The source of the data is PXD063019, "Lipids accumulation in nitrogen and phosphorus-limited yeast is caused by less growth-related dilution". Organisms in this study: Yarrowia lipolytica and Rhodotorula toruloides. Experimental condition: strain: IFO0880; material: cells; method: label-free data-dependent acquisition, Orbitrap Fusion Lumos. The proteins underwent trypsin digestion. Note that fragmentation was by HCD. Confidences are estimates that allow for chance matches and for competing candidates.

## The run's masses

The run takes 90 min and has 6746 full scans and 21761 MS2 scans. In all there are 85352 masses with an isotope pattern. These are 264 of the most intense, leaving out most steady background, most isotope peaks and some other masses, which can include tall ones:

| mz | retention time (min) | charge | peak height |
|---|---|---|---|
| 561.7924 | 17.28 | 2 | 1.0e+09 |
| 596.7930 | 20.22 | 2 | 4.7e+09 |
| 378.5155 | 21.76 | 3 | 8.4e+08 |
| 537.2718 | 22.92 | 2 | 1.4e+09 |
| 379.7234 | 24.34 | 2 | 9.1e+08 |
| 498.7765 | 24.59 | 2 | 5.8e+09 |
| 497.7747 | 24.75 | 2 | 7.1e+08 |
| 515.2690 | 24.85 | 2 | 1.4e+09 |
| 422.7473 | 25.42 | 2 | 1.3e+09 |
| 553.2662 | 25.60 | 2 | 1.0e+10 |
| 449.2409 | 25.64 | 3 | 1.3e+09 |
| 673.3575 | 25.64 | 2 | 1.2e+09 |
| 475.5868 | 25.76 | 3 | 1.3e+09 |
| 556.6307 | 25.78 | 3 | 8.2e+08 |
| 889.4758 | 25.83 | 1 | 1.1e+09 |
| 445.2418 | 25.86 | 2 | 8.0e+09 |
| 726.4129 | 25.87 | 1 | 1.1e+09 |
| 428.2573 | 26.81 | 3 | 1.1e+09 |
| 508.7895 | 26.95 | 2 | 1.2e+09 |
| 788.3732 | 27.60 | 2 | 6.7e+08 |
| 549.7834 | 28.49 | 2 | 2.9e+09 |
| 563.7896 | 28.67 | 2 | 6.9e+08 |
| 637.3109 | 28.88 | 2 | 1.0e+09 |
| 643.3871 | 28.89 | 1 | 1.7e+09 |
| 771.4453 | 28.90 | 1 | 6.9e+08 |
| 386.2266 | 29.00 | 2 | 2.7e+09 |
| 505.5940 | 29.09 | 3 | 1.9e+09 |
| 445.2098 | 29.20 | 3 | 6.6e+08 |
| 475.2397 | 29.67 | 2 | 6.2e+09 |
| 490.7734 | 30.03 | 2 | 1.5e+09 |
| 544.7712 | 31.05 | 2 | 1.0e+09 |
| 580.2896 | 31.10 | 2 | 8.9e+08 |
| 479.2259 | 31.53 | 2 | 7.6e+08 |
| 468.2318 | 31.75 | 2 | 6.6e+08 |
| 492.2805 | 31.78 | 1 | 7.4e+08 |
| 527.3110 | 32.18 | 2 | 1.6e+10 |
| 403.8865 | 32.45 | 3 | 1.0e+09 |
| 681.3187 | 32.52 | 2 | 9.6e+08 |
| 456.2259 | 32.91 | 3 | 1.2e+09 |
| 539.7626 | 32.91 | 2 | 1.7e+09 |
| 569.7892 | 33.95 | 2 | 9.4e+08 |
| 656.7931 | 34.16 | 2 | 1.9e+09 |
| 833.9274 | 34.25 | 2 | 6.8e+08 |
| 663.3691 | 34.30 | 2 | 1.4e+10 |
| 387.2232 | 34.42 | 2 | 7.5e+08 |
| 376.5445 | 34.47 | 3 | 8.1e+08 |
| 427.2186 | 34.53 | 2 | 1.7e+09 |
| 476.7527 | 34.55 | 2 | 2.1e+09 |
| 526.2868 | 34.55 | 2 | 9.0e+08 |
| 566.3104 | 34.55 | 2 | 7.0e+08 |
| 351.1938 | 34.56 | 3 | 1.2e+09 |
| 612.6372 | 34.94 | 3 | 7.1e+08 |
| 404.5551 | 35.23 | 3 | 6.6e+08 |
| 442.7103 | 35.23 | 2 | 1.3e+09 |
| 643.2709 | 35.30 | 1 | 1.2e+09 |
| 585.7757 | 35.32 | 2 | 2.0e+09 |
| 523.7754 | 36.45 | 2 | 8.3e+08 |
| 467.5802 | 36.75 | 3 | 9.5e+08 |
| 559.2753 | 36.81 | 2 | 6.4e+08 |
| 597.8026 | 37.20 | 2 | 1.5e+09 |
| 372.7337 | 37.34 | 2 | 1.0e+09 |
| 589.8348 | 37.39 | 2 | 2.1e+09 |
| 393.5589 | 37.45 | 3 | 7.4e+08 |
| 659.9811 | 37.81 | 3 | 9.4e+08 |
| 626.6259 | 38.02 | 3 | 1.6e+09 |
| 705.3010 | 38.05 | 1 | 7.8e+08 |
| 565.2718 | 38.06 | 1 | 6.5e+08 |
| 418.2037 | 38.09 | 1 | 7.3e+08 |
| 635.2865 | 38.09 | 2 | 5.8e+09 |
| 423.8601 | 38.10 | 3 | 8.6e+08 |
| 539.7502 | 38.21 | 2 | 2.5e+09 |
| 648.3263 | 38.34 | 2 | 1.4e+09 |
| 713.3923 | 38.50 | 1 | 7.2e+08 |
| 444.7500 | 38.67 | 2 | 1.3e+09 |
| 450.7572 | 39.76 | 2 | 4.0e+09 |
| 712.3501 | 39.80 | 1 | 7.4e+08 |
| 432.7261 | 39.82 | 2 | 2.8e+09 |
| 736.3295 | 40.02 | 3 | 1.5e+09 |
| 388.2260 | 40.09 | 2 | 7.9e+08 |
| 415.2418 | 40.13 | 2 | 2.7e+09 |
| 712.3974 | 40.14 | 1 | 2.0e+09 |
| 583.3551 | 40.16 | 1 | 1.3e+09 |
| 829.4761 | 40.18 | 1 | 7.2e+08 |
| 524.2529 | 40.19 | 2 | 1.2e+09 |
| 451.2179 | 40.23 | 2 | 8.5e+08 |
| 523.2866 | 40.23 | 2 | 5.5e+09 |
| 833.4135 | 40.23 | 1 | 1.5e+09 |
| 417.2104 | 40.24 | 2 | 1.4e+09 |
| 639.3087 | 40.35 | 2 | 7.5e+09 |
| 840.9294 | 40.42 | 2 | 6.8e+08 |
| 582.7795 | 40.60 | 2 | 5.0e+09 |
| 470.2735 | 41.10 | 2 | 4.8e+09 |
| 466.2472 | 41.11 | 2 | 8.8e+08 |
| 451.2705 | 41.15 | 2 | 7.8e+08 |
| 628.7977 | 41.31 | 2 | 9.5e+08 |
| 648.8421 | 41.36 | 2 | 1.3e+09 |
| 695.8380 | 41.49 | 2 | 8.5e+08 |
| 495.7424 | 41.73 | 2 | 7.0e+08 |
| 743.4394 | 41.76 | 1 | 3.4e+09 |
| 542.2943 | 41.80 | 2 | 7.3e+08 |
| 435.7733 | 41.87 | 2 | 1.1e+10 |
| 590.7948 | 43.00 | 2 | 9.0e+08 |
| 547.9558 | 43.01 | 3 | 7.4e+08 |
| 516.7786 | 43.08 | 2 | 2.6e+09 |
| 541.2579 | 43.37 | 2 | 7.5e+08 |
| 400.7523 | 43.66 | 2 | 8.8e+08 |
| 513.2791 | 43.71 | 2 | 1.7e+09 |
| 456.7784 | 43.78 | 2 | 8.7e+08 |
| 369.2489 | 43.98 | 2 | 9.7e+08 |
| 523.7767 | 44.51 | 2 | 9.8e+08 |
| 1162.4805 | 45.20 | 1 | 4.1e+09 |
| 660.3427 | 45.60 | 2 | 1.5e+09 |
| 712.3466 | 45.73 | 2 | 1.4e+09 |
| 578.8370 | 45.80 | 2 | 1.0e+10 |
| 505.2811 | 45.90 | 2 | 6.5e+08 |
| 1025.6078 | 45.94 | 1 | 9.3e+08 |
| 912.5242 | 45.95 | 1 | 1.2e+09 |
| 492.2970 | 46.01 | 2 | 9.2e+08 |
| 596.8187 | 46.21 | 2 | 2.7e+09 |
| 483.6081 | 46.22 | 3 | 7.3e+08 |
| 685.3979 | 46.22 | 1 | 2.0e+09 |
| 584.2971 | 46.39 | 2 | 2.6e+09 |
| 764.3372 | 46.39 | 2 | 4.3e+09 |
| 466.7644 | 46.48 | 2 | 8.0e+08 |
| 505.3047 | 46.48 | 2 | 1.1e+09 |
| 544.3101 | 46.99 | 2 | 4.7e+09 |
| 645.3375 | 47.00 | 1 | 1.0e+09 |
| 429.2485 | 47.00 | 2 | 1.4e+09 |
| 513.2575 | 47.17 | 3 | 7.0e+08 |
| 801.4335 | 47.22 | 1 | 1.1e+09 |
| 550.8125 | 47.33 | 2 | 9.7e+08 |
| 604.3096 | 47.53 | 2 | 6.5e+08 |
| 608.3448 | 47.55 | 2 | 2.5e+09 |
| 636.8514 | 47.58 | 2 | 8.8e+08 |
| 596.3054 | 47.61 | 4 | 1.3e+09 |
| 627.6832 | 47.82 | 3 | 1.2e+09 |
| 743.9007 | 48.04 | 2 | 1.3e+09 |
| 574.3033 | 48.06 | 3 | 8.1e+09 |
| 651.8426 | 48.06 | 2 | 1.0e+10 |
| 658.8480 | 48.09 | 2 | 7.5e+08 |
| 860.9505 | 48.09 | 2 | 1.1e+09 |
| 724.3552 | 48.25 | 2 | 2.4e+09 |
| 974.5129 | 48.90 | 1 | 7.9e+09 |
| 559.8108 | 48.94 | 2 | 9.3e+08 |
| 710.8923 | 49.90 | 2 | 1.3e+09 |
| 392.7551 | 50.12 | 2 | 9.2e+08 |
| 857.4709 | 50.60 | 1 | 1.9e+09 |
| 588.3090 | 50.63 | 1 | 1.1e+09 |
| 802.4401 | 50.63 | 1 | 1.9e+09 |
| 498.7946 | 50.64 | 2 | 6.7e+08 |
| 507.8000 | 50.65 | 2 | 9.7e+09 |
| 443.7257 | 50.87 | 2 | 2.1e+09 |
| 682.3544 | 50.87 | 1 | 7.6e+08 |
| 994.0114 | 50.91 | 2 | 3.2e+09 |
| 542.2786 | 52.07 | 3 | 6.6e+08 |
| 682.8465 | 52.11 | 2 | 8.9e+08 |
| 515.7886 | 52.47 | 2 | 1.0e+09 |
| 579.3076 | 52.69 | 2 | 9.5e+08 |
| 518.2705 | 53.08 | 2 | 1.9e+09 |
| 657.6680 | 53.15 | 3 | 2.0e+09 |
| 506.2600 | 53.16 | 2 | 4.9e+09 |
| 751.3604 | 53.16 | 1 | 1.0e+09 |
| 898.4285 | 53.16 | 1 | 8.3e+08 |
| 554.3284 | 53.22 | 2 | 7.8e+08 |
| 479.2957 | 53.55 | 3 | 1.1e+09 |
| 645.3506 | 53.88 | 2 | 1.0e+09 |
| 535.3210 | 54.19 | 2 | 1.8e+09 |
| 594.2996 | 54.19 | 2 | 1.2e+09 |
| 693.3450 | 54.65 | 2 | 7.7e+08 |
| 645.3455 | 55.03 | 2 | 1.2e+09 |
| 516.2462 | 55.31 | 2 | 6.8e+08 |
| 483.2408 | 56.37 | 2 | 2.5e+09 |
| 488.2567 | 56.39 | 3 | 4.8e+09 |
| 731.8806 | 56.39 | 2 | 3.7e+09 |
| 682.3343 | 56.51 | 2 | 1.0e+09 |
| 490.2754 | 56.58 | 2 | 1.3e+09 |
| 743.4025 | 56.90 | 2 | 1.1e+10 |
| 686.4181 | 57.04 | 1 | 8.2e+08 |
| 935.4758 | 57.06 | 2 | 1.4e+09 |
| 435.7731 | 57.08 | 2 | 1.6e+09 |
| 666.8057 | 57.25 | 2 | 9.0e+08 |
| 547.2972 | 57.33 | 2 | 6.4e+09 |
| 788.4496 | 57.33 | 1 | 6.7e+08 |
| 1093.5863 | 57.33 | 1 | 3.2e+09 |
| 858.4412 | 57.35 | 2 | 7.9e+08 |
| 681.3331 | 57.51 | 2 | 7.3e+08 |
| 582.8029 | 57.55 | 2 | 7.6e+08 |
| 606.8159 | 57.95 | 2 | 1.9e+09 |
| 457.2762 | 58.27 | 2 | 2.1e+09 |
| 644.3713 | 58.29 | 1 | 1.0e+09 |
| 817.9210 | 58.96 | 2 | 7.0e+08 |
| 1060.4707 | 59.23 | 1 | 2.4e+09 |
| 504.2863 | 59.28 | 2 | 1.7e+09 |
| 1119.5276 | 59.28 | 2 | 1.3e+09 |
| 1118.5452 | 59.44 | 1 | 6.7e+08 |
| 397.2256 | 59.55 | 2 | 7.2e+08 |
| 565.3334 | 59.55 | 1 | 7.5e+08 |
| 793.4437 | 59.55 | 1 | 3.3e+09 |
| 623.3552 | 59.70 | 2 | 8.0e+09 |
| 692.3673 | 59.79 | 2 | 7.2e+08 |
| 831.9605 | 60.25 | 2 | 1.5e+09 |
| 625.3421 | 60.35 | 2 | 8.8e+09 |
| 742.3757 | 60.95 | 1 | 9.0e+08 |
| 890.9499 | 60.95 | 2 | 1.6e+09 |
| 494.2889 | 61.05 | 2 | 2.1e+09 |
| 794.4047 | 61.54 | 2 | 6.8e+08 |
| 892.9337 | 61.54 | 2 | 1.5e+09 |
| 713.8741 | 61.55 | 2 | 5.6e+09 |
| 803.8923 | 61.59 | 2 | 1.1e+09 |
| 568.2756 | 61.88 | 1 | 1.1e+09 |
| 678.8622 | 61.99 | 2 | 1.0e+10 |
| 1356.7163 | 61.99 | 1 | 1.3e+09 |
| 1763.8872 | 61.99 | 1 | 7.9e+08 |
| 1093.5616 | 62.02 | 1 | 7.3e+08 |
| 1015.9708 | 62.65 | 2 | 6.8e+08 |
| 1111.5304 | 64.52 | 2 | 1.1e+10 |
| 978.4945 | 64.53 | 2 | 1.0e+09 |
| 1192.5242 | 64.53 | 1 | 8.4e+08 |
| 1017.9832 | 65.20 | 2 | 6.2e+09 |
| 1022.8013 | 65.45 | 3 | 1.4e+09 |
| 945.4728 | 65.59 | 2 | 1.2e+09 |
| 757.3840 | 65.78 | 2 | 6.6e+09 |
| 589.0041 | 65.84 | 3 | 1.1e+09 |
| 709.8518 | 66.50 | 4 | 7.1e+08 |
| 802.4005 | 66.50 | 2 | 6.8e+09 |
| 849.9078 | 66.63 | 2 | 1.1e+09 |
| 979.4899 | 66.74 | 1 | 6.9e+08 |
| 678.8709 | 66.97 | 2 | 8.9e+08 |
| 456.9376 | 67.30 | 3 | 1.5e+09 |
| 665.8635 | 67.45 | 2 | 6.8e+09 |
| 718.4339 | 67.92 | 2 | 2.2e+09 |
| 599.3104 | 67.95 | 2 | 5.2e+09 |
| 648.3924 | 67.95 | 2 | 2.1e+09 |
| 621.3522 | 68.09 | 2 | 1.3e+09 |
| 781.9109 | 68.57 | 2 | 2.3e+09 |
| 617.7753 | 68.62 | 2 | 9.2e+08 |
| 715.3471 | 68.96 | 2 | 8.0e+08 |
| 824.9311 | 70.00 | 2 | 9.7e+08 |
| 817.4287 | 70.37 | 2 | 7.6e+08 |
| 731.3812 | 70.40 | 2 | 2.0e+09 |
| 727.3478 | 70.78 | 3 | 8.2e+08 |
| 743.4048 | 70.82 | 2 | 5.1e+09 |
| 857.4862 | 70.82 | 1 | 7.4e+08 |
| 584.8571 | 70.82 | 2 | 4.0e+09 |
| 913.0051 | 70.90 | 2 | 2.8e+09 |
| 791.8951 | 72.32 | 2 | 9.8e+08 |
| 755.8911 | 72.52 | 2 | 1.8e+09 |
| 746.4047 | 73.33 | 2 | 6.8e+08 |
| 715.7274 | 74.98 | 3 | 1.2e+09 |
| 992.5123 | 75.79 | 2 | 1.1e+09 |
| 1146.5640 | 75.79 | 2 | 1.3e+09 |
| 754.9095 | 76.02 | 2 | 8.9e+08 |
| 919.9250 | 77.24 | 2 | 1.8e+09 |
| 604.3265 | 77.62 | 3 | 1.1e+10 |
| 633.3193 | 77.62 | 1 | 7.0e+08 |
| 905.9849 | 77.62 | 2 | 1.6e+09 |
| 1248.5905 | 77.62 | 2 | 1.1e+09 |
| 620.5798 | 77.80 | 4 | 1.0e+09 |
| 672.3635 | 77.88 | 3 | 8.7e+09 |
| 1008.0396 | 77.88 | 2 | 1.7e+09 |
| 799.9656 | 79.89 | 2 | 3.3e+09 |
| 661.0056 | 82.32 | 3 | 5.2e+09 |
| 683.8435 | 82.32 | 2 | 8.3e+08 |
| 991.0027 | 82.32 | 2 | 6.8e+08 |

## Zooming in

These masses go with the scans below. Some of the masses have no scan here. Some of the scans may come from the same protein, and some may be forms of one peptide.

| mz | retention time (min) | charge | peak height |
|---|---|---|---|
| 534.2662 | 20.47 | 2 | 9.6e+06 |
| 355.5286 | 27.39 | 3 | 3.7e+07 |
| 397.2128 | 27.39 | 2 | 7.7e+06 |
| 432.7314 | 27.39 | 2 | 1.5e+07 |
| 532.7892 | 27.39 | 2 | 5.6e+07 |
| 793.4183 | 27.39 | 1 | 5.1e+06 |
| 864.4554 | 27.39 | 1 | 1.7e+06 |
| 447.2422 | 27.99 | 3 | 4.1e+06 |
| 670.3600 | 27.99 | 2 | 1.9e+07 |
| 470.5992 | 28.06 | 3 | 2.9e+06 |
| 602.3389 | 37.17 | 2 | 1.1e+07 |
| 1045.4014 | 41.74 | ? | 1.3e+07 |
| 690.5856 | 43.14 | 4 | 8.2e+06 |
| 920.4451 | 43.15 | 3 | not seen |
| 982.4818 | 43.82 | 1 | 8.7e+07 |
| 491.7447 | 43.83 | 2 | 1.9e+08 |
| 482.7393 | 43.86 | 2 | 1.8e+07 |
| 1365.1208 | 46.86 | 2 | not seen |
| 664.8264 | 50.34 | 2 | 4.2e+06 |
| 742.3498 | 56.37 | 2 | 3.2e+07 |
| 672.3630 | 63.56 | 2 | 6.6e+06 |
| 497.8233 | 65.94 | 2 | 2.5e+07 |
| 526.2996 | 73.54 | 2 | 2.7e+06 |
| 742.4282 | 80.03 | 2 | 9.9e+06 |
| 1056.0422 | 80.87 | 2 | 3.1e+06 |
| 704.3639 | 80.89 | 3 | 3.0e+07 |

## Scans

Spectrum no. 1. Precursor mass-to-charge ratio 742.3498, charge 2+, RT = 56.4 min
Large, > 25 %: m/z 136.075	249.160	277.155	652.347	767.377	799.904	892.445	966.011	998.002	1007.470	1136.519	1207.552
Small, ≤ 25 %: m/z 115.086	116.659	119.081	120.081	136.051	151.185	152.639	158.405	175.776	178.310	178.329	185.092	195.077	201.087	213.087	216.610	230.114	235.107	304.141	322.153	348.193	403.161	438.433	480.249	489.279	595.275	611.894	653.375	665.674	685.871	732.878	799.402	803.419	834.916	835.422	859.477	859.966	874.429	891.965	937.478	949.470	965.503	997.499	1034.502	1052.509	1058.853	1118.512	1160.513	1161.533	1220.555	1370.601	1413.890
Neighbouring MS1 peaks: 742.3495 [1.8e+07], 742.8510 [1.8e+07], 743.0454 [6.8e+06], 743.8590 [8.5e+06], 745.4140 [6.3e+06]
Suggested sequence: LYAEDPSLDGFEK
Confidence in the match: 0.99
Other possibilities: n/a
Peak assignments: 120.081 (immonium F) | 136.075 (immonium Y) | 185.092 (int PS) | 201.087 (int AE) | 213.087 (int DP) | 235.107 (int YA) | 249.160 (a2) | 277.155 (b2) | 348.193 (b3) | 480.249 (y4) | 595.275 (y5) | 874.429 (y8-H2O) | 892.445 (y8) | 1007.470 (y9) | 1118.512 (y10-H2O) | 1136.519 (y10) | 1207.552 (y11) | 1370.601 (y12)

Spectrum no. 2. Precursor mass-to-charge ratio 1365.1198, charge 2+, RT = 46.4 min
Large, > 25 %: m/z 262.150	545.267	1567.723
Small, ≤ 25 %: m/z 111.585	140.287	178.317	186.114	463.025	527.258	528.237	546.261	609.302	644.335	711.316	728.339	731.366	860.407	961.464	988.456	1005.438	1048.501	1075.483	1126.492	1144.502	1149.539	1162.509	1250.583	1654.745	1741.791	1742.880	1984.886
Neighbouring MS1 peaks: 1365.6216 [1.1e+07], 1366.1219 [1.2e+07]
Suggested sequence: IDISN(deam)TTNQSSPGYTTSTESVPADSR
Confidence in the match: 0.40
Other possibilities: IDISNTTN(deam)QSSPGYTTSTESVPADSR, probability 0.25; IDISNTTNQ(deam)SSPGYTTSTESVPADSR, probability 0.15
Peak assignments, taking the likeliest candidate: 262.150 (y2) | 527.258 (y5-H2O) | 528.237 (y5-NH3) | 545.267 (y5) | 644.335 (y6) | 728.339 (b7-H2O) | 731.366 (y7) | 860.407 (b8) | 961.464 (y9) | 988.456 (b9) | 1048.501 (y10) | 1075.483 (b10) | 1144.502 (b11-H2O) | 1149.539 (y11) | 1162.509 (b11) | 1250.583 (y12) | 1567.723 (y15) | 1654.745 (y16) | 1741.791 (y17)

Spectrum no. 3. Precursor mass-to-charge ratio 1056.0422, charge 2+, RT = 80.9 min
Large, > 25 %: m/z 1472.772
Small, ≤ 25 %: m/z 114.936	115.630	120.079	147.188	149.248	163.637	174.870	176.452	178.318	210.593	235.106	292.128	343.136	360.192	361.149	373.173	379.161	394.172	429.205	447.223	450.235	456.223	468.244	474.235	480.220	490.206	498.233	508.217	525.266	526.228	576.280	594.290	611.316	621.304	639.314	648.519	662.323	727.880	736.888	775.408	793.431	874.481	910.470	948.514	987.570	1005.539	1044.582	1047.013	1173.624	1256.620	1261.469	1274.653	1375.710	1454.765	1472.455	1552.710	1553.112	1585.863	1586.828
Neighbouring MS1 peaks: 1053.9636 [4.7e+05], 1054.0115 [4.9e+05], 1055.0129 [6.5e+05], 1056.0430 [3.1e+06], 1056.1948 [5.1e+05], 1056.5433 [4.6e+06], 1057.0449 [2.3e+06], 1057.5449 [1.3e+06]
Suggested sequence: SGFSFLPTTEGLVLHGGYTK
Confidence in the match: 0.99
Other possibilities: n/a
Peak assignments: 120.079 (immonium F) | 235.106 (int FS) | 292.128 (b3) | 361.149 (b4-H2O) | 379.161 (b4) | 450.235 (y4-H2O) | 468.244 (y4) | 498.233 (a5) | 508.217 (b5-H2O) | 525.266 (y5) | 526.228 (b5) | 611.316 (a6) | 621.304 (b6-H2O) | 639.314 (b6) | 662.323 (y6) | 727.880 (y14-H2O^2+) | 736.888 (y14^2+) | 775.408 (y7) | 793.431 (y15^2+) | 874.481 (y8) | 987.570 (y9) | 1044.582 (y10) | 1173.624 (y11) | 1375.710 (y13) | 1454.765 (y14-H2O) | 1472.772 (y14) | 1585.863 (y15) | 1586.828 (b15)

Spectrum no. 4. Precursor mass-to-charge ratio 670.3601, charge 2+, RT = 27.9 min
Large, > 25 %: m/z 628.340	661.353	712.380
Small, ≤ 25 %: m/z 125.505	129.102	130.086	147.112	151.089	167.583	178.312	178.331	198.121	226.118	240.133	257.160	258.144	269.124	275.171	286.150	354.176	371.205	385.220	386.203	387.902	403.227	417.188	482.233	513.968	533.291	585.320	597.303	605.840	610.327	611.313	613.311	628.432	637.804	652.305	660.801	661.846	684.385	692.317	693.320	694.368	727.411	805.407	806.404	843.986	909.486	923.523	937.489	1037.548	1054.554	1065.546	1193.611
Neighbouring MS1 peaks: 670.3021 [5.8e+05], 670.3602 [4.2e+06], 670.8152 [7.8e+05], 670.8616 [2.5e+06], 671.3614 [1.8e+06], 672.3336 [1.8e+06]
Suggested sequence: ERMPVVPQQQK
Confidence in the match: 0.99
Other possibilities: n/a
Peak assignments: 129.102 (y1-H2O) | 130.086 (y1-NH3) | 147.112 (y1) | 198.121 (int PQ-CO) | 226.118 (int PQ) | 257.160 (y2-H2O) | 258.144 (y2-NH3) | 269.124 (b2-NH3) | 275.171 (y2) | 286.150 (b2) | 354.176 (int PQQ) | 385.220 (y3-H2O) | 386.203 (y3-NH3) | 403.227 (y3) | 417.188 (b3) | 482.233 (int PQQQ) | 597.303 (b10^2+) | 605.840 (y10^2+) | 611.313 (y5-NH3) | 613.311 (b5) | 628.340 (y5) | 661.353 (parent-H2O^2+) | 661.846 (parent-NH3^2+) | 684.385 (a6) | 694.368 (b6-H2O) | 712.380 (b6) | 727.411 (y6) | 923.523 (y8) | 937.489 (b8) | 1037.548 (y9-NH3) | 1054.554 (y9) | 1065.546 (b9) | 1193.611 (b10)

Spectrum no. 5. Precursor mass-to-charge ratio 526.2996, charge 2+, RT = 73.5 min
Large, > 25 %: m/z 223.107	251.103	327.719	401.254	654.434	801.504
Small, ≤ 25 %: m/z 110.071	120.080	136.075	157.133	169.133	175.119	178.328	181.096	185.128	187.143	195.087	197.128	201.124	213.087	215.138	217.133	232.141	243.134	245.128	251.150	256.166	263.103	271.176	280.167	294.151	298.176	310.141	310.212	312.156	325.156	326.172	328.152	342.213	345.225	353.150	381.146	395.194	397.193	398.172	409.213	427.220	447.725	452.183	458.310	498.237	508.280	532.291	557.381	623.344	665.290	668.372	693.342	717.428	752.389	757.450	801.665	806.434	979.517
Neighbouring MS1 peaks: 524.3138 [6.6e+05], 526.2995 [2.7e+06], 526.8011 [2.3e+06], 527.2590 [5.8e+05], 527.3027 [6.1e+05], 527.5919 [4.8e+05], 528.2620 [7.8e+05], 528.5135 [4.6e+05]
Suggested sequence: SYFPVILGR
Confidence in the match: 0.99
Other possibilities: n/a
Peak assignments: 120.080 (immonium F) | 136.075 (immonium Y) | 169.133 (int PV-CO) | 175.119 (y1) | 197.128 (int PV) | 217.133 (int FP-CO) | 223.107 (a2) | 232.141 (y2) | 245.128 (int FP) | 251.103 (b2) | 310.212 (int PVI) | 327.719 (y6^2+) | 345.225 (y3) | 398.172 (b3) | 401.254 (y7^2+) | 458.310 (y4) | 557.381 (y5) | 654.434 (y6) | 801.504 (y7)

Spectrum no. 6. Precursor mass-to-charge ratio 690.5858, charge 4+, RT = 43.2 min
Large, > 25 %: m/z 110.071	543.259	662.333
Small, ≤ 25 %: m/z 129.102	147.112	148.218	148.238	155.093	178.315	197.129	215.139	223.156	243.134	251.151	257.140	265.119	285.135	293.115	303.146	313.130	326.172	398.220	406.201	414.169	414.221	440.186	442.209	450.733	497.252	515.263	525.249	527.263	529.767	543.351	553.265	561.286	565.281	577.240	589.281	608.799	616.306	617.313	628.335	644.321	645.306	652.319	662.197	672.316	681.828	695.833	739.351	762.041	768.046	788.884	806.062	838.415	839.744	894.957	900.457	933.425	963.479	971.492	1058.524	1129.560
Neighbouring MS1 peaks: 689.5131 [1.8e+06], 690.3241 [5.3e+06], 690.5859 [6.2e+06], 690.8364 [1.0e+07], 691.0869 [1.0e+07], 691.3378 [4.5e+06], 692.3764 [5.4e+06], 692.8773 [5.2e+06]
Suggested sequence: ELTNGTSMHLVVSSSSASASNAHGSSIK
Confidence in the match: 0.99
Other possibilities: n/a
Peak assignments: 110.071 (immonium H) | 129.102 (y1-H2O) | 147.112 (y1) | 215.139 (a2) | 243.134 (b2) | 326.172 (b3-H2O) | 406.201 (y13^3+) | 442.209 (y9-NH3^2+) | 450.733 (y9^2+) | 529.767 (y11^2+) | 565.281 (y12^2+) | 608.799 (y13^2+) | 616.306 (b6) | 628.335 (y6) | 652.319 (y14^2+) | 695.833 (y15^2+) | 739.351 (y16^2+) | 768.046 (y24^3+) | 788.884 (y17^2+) | 806.062 (y25^3+) | 838.415 (y18^2+) | 839.744 (y26^3+) | 894.957 (y19^2+) | 900.457 (y9) | 963.479 (y20^2+) | 971.492 (y10) | 1058.524 (y11) | 1129.560 (y12)

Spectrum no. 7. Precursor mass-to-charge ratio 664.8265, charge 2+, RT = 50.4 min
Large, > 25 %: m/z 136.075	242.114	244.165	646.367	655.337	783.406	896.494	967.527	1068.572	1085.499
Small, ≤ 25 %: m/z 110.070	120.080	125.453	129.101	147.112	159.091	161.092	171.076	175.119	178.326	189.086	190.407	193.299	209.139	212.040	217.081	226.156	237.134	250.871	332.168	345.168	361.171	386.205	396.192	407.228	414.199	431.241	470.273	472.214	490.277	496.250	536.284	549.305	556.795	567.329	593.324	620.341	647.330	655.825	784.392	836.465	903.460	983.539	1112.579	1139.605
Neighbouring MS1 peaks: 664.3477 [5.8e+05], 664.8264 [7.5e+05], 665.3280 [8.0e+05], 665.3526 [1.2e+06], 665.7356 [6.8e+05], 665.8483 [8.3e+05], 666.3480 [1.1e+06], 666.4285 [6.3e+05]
Suggested sequence: unidentified
Some peaks fit a peptide that may have been co-isolated: TSATALYAAAYPK (2+, m/z 664.35): 147.112 (y1) | 189.086 (b2) | 244.165 (y2) | 361.171 (b4) | 407.228 (y3) | 549.305 (y5) | 620.341 (y6) | 783.406 (y7) | 967.527 (y9) | 1068.572 (y10) | 1139.605 (y11)

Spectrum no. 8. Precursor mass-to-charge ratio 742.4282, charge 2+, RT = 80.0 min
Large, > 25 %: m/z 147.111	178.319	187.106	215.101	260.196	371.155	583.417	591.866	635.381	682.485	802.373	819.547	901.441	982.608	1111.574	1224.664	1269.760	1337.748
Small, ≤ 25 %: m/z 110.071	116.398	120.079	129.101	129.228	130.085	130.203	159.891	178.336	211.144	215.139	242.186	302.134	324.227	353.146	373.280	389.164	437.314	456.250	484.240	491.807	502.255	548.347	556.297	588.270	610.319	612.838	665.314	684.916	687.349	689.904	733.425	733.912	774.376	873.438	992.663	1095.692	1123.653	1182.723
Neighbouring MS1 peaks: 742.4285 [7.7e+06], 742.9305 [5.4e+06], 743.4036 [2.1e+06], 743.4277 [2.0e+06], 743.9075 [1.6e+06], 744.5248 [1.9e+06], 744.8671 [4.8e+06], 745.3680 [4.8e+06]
Suggested sequence: DVSSLYHVPLLLK
Confidence in the match: 0.99
Other possibilities: n/a
Peak assignments: 110.071 (immonium H) | 129.101 (y1-H2O) | 130.085 (y1-NH3) | 147.111 (y1) | 187.106 (a2) | 211.144 (int PL) | 215.101 (b2) | 242.186 (y2-H2O) | 260.196 (y2) | 302.134 (b3) | 324.227 (int PLL) | 371.155 (b4-H2O) | 373.280 (y3) | 389.164 (b4) | 437.314 (int PLLL) | 484.240 (b5-H2O) | 491.807 (y8^2+) | 502.255 (b5) | 548.347 (y9^2+) | 556.297 (b10^2+) | 583.417 (y5) | 591.866 (y10^2+) | 612.838 (b11^2+) | 635.381 (y11^2+) | 665.314 (b6) | 682.485 (y6) | 684.916 (y12^2+) | 733.425 (parent-H2O^2+) | 733.912 (parent-NH3^2+) | 774.376 (a7) | 802.373 (b7) | 819.547 (y7) | 901.441 (b8) | 982.608 (y8) | 1095.692 (y9) | 1111.574 (b10) | 1182.723 (y10) | 1224.664 (b11) | 1269.760 (y11) | 1337.748 (b12)

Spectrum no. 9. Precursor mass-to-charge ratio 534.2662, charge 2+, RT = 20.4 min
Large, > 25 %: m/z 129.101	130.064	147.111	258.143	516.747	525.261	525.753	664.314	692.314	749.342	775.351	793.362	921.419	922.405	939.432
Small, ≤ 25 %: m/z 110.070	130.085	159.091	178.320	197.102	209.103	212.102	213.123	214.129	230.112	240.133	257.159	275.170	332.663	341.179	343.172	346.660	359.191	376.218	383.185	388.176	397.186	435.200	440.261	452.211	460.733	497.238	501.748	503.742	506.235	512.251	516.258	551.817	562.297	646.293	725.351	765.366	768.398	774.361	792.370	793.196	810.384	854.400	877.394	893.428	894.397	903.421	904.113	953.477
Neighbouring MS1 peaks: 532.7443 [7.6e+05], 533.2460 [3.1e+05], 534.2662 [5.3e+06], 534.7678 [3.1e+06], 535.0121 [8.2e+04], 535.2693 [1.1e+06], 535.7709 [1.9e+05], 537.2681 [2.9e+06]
Suggested sequence: GREYWTQK
Confidence in the match: 0.99
Other possibilities: n/a
Peak assignments: 129.101 (y1-H2O) | 130.085 (y1-NH3) | 147.111 (y1) | 159.091 (immonium W) | 197.102 (b2-NH3) | 212.102 (int TQ-H2O) | 214.129 (b2) | 230.112 (int TQ) | 257.159 (y2-H2O) | 258.143 (y2-NH3) | 275.170 (y2) | 343.172 (b3) | 346.660 (b5^2+) | 359.191 (y3-NH3) | 376.218 (y3) | 388.176 (b6-H2O^2+) | 397.186 (b6^2+) | 452.211 (b7-H2O^2+) | 497.238 (y7-NH3^2+) | 506.235 (b4) | 525.261 (parent-H2O^2+) | 525.753 (parent-NH3^2+) | 562.297 (y4) | 692.314 (b5) | 765.366 (a6) | 775.351 (b6-H2O) | 793.362 (b6) | 854.400 (y6) | 893.428 (a7) | 921.419 (b7)

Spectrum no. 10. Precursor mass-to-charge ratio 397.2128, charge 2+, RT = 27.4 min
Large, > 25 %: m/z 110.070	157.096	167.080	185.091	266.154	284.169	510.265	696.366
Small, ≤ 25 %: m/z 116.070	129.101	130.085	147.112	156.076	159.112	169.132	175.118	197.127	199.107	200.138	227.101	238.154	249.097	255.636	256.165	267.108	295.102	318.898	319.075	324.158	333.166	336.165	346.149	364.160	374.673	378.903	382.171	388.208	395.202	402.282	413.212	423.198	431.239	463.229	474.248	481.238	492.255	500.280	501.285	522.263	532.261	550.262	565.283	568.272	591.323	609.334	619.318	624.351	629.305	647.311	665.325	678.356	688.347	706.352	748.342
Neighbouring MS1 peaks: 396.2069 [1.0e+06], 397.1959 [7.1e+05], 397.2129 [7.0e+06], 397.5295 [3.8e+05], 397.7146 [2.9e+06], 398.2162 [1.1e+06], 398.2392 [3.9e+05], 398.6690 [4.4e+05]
Suggested sequence: PSVPEHK
Confidence in the match: 0.99
Other possibilities: n/a
Peak assignments: 110.070 (immonium H) | 129.101 (y1-H2O) | 130.085 (y1-NH3) | 147.112 (y1) | 157.096 (a2) | 167.080 (b2-H2O) | 169.132 (int VP-CO) | 185.091 (b2) | 197.127 (int VP) | 199.107 (int PE-CO) | 227.101 (int PE) | 249.097 (int EH-H2O) | 255.636 (y4^2+) | 256.165 (a3) | 266.154 (b3-H2O) | 267.108 (int EH) | 284.169 (y2) | 324.158 (b6^2+) | 346.149 (int PEH-H2O) | 364.160 (int PEH) | 388.208 (parent-H2O^2+) | 395.202 (y3-H2O) | 413.212 (y3) | 463.229 (int VPEH) | 492.255 (y4-H2O) | 510.265 (y4) | 591.323 (y5-H2O) | 609.334 (y5) | 619.318 (a6) | 629.305 (b6-H2O) | 647.311 (b6) | 678.356 (y6-H2O) | 696.366 (y6)

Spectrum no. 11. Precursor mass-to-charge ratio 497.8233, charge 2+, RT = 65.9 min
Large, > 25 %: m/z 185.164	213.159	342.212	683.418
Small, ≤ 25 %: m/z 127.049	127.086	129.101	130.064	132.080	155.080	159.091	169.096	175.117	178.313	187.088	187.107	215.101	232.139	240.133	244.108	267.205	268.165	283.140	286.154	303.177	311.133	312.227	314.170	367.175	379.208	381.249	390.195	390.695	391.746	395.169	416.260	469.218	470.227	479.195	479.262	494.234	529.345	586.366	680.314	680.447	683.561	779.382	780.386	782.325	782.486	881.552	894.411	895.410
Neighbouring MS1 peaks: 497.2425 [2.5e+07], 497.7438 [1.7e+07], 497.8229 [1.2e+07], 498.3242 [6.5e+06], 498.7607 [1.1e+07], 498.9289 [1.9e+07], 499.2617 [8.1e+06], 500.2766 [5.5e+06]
Suggested sequence: LVVPGIIGAR
Confidence in the match: 0.99
Other possibilities: n/a
Peak assignments: 127.086 (int PG-CO) | 155.080 (int PG) | 175.117 (y1) | 185.164 (a2) | 213.159 (b2) | 268.165 (int PGI) | 286.154 (y3-NH3) | 303.177 (y3) | 312.227 (b3) | 342.212 (y7^2+) | 381.249 (int PGII) | 391.746 (y8^2+) | 416.260 (y4) | 529.345 (y5) | 586.366 (y6) | 683.418 (y7) | 782.486 (y8) | 881.552 (y9)
Likely also present: VDVWDFGR (2+, m/z 497.24): 215.101 (b2) | 232.139 (y2) | 314.170 (b3) | 379.208 (y3) | 494.234 (y4) | 680.314 (y5) | 779.382 (y6) | 894.411 (y7)

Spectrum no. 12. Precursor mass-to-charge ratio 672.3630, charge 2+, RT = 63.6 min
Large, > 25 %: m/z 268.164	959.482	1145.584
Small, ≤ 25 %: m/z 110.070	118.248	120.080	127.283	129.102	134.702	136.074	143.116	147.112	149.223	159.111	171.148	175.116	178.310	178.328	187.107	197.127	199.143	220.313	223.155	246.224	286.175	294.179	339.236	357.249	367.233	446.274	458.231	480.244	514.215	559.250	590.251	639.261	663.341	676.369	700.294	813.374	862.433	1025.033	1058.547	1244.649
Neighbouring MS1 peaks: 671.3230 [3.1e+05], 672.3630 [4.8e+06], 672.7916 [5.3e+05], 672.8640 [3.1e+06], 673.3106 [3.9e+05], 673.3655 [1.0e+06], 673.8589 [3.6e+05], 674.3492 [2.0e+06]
Suggested sequence: VVSVPGETEWLK
Confidence in the match: 0.99
Other possibilities: n/a
Peak assignments: 129.102 (y1-H2O) | 147.112 (y1) | 159.111 (int VS-CO) | 171.148 (a2) | 187.107 (int VS) | 197.127 (int VP) | 199.143 (b2) | 268.164 (b3-H2O) | 286.175 (b3) | 367.233 (b4-H2O) | 446.274 (y3) | 480.244 (y8^2+) | 514.215 (int PGETE) | 676.369 (y5) | 700.294 (int PGETEW) | 862.433 (y7) | 959.482 (y8) | 1058.547 (y9) | 1145.584 (y10) | 1244.649 (y11)

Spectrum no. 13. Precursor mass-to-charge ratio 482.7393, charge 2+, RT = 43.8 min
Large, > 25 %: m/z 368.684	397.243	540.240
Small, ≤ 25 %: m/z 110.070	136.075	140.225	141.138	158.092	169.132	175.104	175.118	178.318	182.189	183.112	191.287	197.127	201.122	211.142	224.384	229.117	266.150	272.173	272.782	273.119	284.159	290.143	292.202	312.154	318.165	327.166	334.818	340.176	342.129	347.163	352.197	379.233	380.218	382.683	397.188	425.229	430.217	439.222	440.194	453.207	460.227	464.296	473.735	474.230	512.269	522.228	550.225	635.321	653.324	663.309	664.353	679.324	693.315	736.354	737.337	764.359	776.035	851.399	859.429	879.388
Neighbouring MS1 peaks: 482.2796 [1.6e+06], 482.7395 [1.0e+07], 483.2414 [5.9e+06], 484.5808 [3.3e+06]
Suggested sequence: DLT(-h2o)ISYDR
Confidence in the match: 0.90
Other possibilities: n/a
Peak assignments: 136.075 (immonium Y) | 158.092 (y1-NH3) | 169.132 (int LT(-h2o)-CO) | 175.118 (y1) | 197.127 (int LT(-h2o)) | 201.122 (a2) | 229.117 (b2) | 273.119 (y2-NH3) | 284.159 (a3) | 290.143 (y2) | 312.154 (b3) | 318.165 (y5-H2O^2+) | 327.166 (y5^2+) | 368.684 (y6^2+) | 397.243 (int LT(-h2o)IS) | 425.229 (y7^2+) | 453.207 (y3) | 473.735 (parent-H2O^2+) | 474.230 (parent-NH3^2+) | 512.269 (b5) | 522.228 (y4-H2O) | 540.240 (y4) | 635.321 (y5-H2O) | 653.324 (y5) | 736.354 (y6)

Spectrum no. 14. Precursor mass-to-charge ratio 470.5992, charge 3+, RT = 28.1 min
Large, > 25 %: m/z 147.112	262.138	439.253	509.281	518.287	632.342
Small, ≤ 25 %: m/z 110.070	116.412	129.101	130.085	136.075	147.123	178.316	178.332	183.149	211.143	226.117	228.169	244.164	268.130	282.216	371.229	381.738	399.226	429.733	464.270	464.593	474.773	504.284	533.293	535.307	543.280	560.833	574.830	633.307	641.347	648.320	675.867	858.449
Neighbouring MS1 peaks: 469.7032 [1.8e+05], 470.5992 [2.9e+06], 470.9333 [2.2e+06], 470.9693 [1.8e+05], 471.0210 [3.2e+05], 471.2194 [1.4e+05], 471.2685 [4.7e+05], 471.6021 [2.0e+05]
Suggested sequence: RRPAAPIDASIDK
Confidence in the match: 0.99
Other possibilities: n/a
Peak assignments: 129.101 (y1-H2O) | 130.085 (y1-NH3) | 147.112 (y1) | 183.149 (int PI-CO) | 211.143 (int PI) | 262.138 (y2) | 381.738 (b7^2+) | 429.733 (y8^2+) | 439.253 (b8^2+) | 464.270 (b4-NH3) | 464.593 (parent-H2O^3+) | 474.773 (b9^2+) | 509.281 (b10-H2O^2+) | 518.287 (b10^2+) | 533.293 (y5) | 535.307 (b5-NH3) | 574.830 (b11^2+) | 632.342 (b12^2+) | 648.320 (y6) | 858.449 (y8)

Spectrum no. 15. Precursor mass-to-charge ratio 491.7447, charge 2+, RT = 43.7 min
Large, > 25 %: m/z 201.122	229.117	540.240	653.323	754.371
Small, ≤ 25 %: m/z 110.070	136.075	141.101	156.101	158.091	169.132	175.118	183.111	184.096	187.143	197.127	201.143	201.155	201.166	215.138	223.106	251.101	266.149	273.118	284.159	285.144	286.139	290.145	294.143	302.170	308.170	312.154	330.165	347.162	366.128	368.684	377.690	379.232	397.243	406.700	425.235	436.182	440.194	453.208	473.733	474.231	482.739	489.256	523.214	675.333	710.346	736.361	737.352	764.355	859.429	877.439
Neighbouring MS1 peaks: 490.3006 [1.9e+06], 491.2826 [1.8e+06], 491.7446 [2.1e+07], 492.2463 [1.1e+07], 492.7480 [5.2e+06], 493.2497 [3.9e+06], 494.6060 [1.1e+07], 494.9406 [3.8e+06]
Compared with scan 13, the neutral mass is about 18.01 Da heavier. Recurring here: that scan's b2, y1, y2, y3, y4 and y5. Moved by the same mass, divided by the ion's charge: scan 13's b3 to 330.165, y6 to 754.371, y6^2+ to 377.690.
Suggested sequence: DLTISYDR
Confidence in the match: 0.99
Other possibilities: n/a
Peak assignments: 136.075 (immonium Y) | 158.091 (y1-NH3) | 175.118 (y1) | 187.143 (int LT-CO) | 197.127 (int LT-H2O) | 201.122 (a2) | 215.138 (int LT) | 223.106 (int SY-CO) | 229.117 (b2) | 251.101 (int SY) | 273.118 (y2-NH3) | 290.145 (y2) | 302.170 (a3) | 312.154 (b3-H2O) | 330.165 (b3) | 366.128 (int SYD) | 368.684 (y6-H2O^2+) | 377.690 (y6^2+) | 425.235 (b4-H2O) | 436.182 (y3-NH3) | 453.208 (y3) | 482.739 (parent-H2O^2+) | 523.214 (y4-NH3) | 540.240 (y4) | 653.323 (y5) | 675.333 (b6-H2O) | 736.361 (y6-H2O) | 754.371 (y6)

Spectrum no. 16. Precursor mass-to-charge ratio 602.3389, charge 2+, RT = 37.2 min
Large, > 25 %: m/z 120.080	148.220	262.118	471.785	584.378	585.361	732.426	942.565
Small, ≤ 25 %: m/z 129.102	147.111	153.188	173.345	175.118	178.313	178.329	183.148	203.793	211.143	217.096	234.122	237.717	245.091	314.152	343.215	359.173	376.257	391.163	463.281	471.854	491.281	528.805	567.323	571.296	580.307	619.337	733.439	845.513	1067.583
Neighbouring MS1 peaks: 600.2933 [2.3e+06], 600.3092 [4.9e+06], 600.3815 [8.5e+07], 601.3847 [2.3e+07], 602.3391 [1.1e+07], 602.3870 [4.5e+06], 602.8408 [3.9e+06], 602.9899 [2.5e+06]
Suggested sequence: FNPILQDTKK
Confidence in the match: 0.99
Other possibilities: n/a
Peak assignments: 120.080 (immonium F) | 129.102 (y1-H2O) | 147.111 (y1) | 183.148 (int PI-CO) | 211.143 (int PI) | 234.122 (a2) | 245.091 (b2-NH3) | 262.118 (b2) | 359.173 (b3) | 376.257 (y3) | 471.785 (y8^2+) | 491.281 (y4) | 528.805 (y9^2+) | 567.323 (b5-H2O) | 619.337 (y5) | 732.426 (y6) | 845.513 (y7) | 942.565 (y8)

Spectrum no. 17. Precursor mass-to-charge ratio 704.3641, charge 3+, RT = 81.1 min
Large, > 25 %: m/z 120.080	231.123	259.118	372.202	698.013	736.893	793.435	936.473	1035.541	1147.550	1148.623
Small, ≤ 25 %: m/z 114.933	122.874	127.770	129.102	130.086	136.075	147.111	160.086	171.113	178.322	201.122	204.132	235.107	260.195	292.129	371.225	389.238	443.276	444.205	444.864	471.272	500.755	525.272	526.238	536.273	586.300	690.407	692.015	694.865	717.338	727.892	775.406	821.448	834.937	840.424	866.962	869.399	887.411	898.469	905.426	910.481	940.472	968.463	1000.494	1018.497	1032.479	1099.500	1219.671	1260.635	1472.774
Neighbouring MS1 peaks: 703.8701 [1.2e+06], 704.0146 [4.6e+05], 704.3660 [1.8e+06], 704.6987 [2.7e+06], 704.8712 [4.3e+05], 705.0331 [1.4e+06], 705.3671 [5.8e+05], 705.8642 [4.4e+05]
Same neutral mass as scan 3, at another charge and at about the same time. Shared peaks include scan 3's b3, b5, y5, y7, y14, y14^2+ and y15^2+.
Suggested sequence: SGFSFLPTTEGLVLHGGYTK
Confidence in the match: 0.90
Other possibilities: n/a
Peak assignments: 120.080 (immonium F) | 129.102 (y1-H2O) | 130.086 (y1-NH3) | 136.075 (immonium Y) | 147.111 (y1) | 292.129 (b3) | 525.272 (y5) | 526.238 (b5) | 727.892 (y14-H2O^2+) | 736.893 (y14^2+) | 775.406 (y7) | 793.435 (y15^2+) | 866.962 (y16^2+) | 910.481 (y17^2+) | 1472.774 (y14)

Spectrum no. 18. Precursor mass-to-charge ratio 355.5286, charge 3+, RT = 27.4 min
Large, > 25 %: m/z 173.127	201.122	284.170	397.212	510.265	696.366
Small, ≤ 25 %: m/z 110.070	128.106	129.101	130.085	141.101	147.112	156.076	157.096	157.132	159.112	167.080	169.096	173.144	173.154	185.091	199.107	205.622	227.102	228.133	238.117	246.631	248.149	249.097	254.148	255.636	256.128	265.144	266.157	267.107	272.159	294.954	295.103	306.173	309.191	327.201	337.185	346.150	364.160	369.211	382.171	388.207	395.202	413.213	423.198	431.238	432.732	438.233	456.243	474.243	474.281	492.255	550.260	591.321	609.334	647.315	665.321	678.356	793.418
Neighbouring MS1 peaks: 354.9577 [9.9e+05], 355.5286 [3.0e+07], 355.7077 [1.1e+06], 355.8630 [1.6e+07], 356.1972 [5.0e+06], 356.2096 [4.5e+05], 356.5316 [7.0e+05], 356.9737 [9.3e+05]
Compared with scan 10, the neutral mass is about 271.15 Da heavier. The two peak together, so the shorter may have broken off the longer in the ion source. Recurring here: that scan's y1, y2, y3, y4, y4^2+, y5 and y6. Shifted by that mass: that scan's b2 to 456.243 (b5 here).
Suggested sequence: SLAPSVPEHK
Confidence in the match: 0.99
Other possibilities: n/a
Peak assignments: 110.070 (immonium H) | 129.101 (y1-H2O) | 130.085 (y1-NH3) | 141.101 (int AP-CO) | 147.112 (y1) | 157.096 (int PS-CO) | 167.080 (int PS-H2O) | 169.096 (int AP) | 173.127 (a2) | 185.091 (int PS) | 199.107 (int PE-CO) | 201.122 (b2) | 227.102 (int PE) | 238.117 (int APS-H2O) | 246.631 (y4-H2O^2+) | 249.097 (int EH-H2O) | 254.148 (b3-H2O) | 255.636 (y4^2+) | 256.128 (int APS) | 265.144 (y7^3+) | 267.107 (int EH) | 272.159 (b3) | 284.170 (y2) | 346.150 (int PEH-H2O) | 364.160 (int PEH) | 369.211 (b4) | 388.207 (y7-H2O^2+) | 395.202 (y3-H2O) | 397.212 (y7^2+) | 413.213 (y3) | 432.732 (y8^2+) | 438.233 (b5-H2O) | 456.243 (b5) | 492.255 (y4-H2O) | 510.265 (y4) | 591.321 (y5-H2O) | 609.334 (y5) | 647.315 (int PSVPEH) | 678.356 (y6-H2O) | 696.366 (y6) | 793.418 (y7)

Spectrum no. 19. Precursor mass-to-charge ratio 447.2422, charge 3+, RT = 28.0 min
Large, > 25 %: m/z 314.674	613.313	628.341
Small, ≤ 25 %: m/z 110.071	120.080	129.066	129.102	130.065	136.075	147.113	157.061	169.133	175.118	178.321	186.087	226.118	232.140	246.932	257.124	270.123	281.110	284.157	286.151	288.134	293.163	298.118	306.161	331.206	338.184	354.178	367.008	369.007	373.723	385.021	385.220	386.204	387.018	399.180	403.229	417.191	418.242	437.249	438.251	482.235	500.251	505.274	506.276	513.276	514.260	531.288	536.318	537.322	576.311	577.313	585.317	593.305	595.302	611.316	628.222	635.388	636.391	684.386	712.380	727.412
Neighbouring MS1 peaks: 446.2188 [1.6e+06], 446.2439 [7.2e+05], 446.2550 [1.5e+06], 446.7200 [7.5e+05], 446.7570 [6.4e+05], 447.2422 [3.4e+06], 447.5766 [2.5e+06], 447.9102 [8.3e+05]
The same neutral mass as scan 4, at another charge and at about the same time. Recurring here: scan 4's b2, b3, b5, b6, y1, y3, y5 and y6.
Suggested sequence: ERMPVVPQQQK
Confidence in the match: 0.99
Other possibilities: n/a
Peak assignments: 129.102 (y1-H2O) | 147.113 (y1) | 226.118 (int PQ) | 257.124 (int QQ) | 286.151 (b2) | 306.161 (y5-NH3^2+) | 314.674 (y5^2+) | 354.178 (int PQQ) | 385.220 (y3-H2O) | 386.204 (y3-NH3) | 399.180 (b3-H2O) | 403.229 (y3) | 417.191 (b3) | 482.235 (int PQQQ) | 513.276 (y4-H2O) | 514.260 (y4-NH3) | 531.288 (y4) | 585.317 (a5) | 595.302 (b5-H2O) | 611.316 (y5-NH3) | 613.313 (b5) | 628.341 (y5) | 684.386 (a6) | 712.380 (b6) | 727.412 (y6)

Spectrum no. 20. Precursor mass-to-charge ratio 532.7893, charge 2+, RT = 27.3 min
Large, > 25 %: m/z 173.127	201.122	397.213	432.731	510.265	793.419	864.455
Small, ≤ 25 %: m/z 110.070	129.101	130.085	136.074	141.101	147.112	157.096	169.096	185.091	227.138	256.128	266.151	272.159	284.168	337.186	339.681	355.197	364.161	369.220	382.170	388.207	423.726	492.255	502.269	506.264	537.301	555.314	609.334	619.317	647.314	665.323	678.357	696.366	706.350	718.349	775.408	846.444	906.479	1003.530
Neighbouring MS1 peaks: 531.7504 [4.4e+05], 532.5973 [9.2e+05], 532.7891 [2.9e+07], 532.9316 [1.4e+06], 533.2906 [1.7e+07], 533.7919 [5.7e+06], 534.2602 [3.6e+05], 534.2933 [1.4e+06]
Same neutral mass as scan 18, at another charge and at about the same time. Recurring here: scan 18's y1, y2, y4, y5, y6, y7, y7^2+ and y8^2+.
Suggested sequence: SLAPSVPEHK
Confidence in the match: 0.99
Other possibilities: n/a
Peak assignments: 110.070 (immonium H) | 129.101 (y1-H2O) | 130.085 (y1-NH3) | 141.101 (int AP-CO) | 147.112 (y1) | 157.096 (int PS-CO) | 169.096 (int AP) | 173.127 (a2) | 185.091 (int PS) | 201.122 (b2) | 256.128 (int APS) | 272.159 (b3) | 284.168 (y2) | 339.681 (y6-H2O^2+) | 355.197 (int APSV) | 364.161 (int PEH) | 388.207 (y7-H2O^2+) | 397.213 (y7^2+) | 423.726 (y8-H2O^2+) | 432.731 (y8^2+) | 492.255 (y4-H2O) | 510.265 (y4) | 537.301 (b6-H2O) | 555.314 (b6) | 609.334 (y5) | 647.314 (int PSVPEH) | 678.357 (y6-H2O) | 696.366 (y6) | 775.408 (y7-H2O) | 793.419 (y7) | 846.444 (y8-H2O) | 864.455 (y8)

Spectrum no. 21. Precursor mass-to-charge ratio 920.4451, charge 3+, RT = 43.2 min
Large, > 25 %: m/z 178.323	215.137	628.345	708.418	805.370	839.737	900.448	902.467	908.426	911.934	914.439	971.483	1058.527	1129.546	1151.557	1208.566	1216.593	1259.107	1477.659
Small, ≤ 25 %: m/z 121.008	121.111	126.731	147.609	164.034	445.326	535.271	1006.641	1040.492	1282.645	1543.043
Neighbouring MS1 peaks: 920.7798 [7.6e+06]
Same neutral mass as scan 6, in a different charge state and at about the same time. Recurring here: that scan's y6, y9, y10, y11, y12 and y26^3+.
Suggested sequence: ELTNGTSMHLVVSSSSASASNAHGSSIK
Confidence in the match: 0.90
Other possibilities: n/a
Peak assignments: 215.137 (a2) | 628.345 (y6) | 839.737 (y26^3+) | 900.448 (y9) | 914.439 (parent-H2O^3+) | 971.483 (y10) | 1040.492 (y11-H2O) | 1058.527 (y11) | 1129.546 (y12) | 1151.557 (y24^2+) | 1208.566 (y25^2+) | 1216.593 (y13) | 1259.107 (y26^2+) | 1282.645 (b12) | 1477.659 (y16)

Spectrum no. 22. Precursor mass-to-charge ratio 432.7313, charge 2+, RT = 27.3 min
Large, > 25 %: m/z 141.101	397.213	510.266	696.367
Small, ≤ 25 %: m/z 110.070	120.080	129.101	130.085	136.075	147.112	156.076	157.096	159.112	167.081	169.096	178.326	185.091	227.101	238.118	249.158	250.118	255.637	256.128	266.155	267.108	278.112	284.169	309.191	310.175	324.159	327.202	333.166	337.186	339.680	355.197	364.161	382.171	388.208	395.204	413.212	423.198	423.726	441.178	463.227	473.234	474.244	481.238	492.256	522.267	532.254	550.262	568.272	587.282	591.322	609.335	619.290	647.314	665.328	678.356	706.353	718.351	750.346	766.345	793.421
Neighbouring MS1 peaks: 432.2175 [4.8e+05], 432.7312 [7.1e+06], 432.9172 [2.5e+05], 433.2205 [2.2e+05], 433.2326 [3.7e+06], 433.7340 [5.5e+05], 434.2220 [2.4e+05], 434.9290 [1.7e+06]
Compared with scan 10, the neutral mass is about 71.04 Da heavier. The two peak together, so the shorter may have broken off the longer in the ion source. Recurring here: that scan's y1, y2, y3, y4, y4^2+, y5 and y6. Moved by the same mass: that scan's b2 to 256.128 (b3 here), b6 to 718.351 (b7 here).
Suggested sequence: APSVPEHK
Confidence in the match: 0.99
Other possibilities: n/a
Peak assignments: 110.070 (immonium H) | 129.101 (y1-H2O) | 130.085 (y1-NH3) | 141.101 (a2) | 147.112 (y1) | 157.096 (int PS-CO) | 167.081 (int PS-H2O) | 169.096 (b2) | 185.091 (int PS) | 227.101 (int PE) | 238.118 (b3-H2O) | 255.637 (y4^2+) | 256.128 (b3) | 267.108 (int EH) | 284.169 (y2) | 327.202 (a4) | 337.186 (b4-H2O) | 339.680 (y6-H2O^2+) | 355.197 (b4) | 364.161 (int PEH) | 388.208 (y7-H2O^2+) | 395.204 (y3-H2O) | 397.213 (y7^2+) | 413.212 (y3) | 423.726 (parent-H2O^2+) | 463.227 (int VPEH) | 492.256 (y4-H2O) | 510.266 (y4) | 591.322 (y5-H2O) | 609.335 (y5) | 647.314 (int PSVPEH) | 678.356 (y6-H2O) | 696.367 (y6) | 718.351 (b7) | 793.421 (y7)

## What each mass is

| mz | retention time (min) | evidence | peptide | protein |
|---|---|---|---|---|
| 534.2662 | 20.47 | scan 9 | GREYWTQK | RHTO0S13e01926g1_1 (A0A061BIH9) |
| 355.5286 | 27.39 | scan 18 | SLAPSVPEHK | Ubiquitin-like domain-containing protein (A0A0K3CVG8) |
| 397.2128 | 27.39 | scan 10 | PSVPEHK | Ubiquitin-like domain-containing protein (A0A0K3CVG8) |
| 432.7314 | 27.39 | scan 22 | APSVPEHK | Ubiquitin-like domain-containing protein (A0A0K3CVG8) |
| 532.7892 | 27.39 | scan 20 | SLAPSVPEHK | Ubiquitin-like domain-containing protein (A0A0K3CVG8) |
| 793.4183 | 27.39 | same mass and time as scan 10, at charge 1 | PSVPEHK | Ubiquitin-like domain-containing protein (A0A0K3CVG8) |
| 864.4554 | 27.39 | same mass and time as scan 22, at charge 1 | APSVPEHK | Ubiquitin-like domain-containing protein (A0A0K3CVG8) |
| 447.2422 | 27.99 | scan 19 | ERMPVVPQQQK | Mini-chromosome maintenance complex-binding protein (A0A2T0A7A3) |
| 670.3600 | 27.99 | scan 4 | ERMPVVPQQQK | Mini-chromosome maintenance complex-binding protein (A0A2T0A7A3) |
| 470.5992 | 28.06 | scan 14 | RRPAAPIDASIDK | Inorganic pyrophosphatase (A0A2T0A5B7) |
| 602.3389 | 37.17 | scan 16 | FNPILQDTKK | Inorganic pyrophosphatase (A0A2T0A5B7) |
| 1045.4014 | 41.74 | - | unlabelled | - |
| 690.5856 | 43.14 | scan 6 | ELTNGTSMHLVVSSSSASASNAHGSSIK | Ubiquitin-like domain-containing protein (A0A0K3CVG8) |
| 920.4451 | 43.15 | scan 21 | ELTNGTSMHLVVSSSSASASNAHGSSIK | Ubiquitin-like domain-containing protein (A0A0K3CVG8) |
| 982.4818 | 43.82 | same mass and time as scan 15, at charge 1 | DLTISYDR | CTP synthase (A0A2T0A3H6) |
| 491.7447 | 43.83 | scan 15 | DLTISYDR | CTP synthase (A0A2T0A3H6) |
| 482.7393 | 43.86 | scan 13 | DLT(-h2o)ISYDR | CTP synthase (A0A2T0A3H6) |
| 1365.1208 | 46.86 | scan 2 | IDISN(deam)TTNQSSPGYTTSTESVPADSR (site uncertain) | Inorganic pyrophosphatase (A0A2T0A5B7) |
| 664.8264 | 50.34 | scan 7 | unlabelled | - |
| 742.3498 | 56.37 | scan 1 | LYAEDPSLDGFEK | Mini-chromosome maintenance complex-binding protein (A0A2T0A7A3) |
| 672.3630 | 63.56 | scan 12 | VVSVPGETEWLK | Mini-chromosome maintenance complex-binding protein (A0A2T0A7A3) |
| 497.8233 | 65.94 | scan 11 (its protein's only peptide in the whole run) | LVVPGIIGAR | Oxidoreductase, molybdopterin-binding domain-containing protein (A0A2T0A485) (rests on one peptide) |
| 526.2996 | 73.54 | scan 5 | SYFPVILGR | Ubiquitin-like domain-containing protein (A0A0K3CVG8) |
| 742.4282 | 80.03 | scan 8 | DVSSLYHVPLLLK | CTP synthase (A0A2T0A3H6) |
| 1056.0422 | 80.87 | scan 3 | SGFSFLPTTEGLVLHGGYTK | RHTO0S13e01926g1_1 (A0A061BIH9) |
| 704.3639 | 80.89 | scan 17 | SGFSFLPTTEGLVLHGGYTK | RHTO0S13e01926g1_1 (A0A061BIH9) |

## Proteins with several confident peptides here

- Scans 1, 4, 12 and 19: 3 peptides of Mini-chromosome maintenance complex-binding protein (AAT19DRAFT_15460, A0A2T0A7A3). These scans cover residues 19-31, 121-132 and 519-529 of its 594 residues.
- Scans 2, 14 and 16: 3 peptides of Inorganic pyrophosphatase (AAT19DRAFT_15879, A0A2T0A5B7). These scans cover residues 66-75 and 240-277 of its 286 residues.
- Scans 3, 9 and 17: 2 peptides of RHTO0S13e01926g1_1 (RHTO0S_13e01926g, A0A061BIH9). These scans cover residues 255-274 and 676-683 of its 748 residues.
- Scans 5, 6, 10, 18, 20, 21 and 22: 5 peptides of Ubiquitin-like domain-containing protein (FGENESH: predicted gene_17.10, A0A0K3CVG8). These scans cover residues 131-158, 181-190 and 278-286 of its 331 residues.
- Scans 8, 13 and 15: 2 peptides of CTP synthase (AAT19DRAFT_16475, A0A2T0A3H6). These scans cover residues 244-256 and 292-299 of its 600 residues.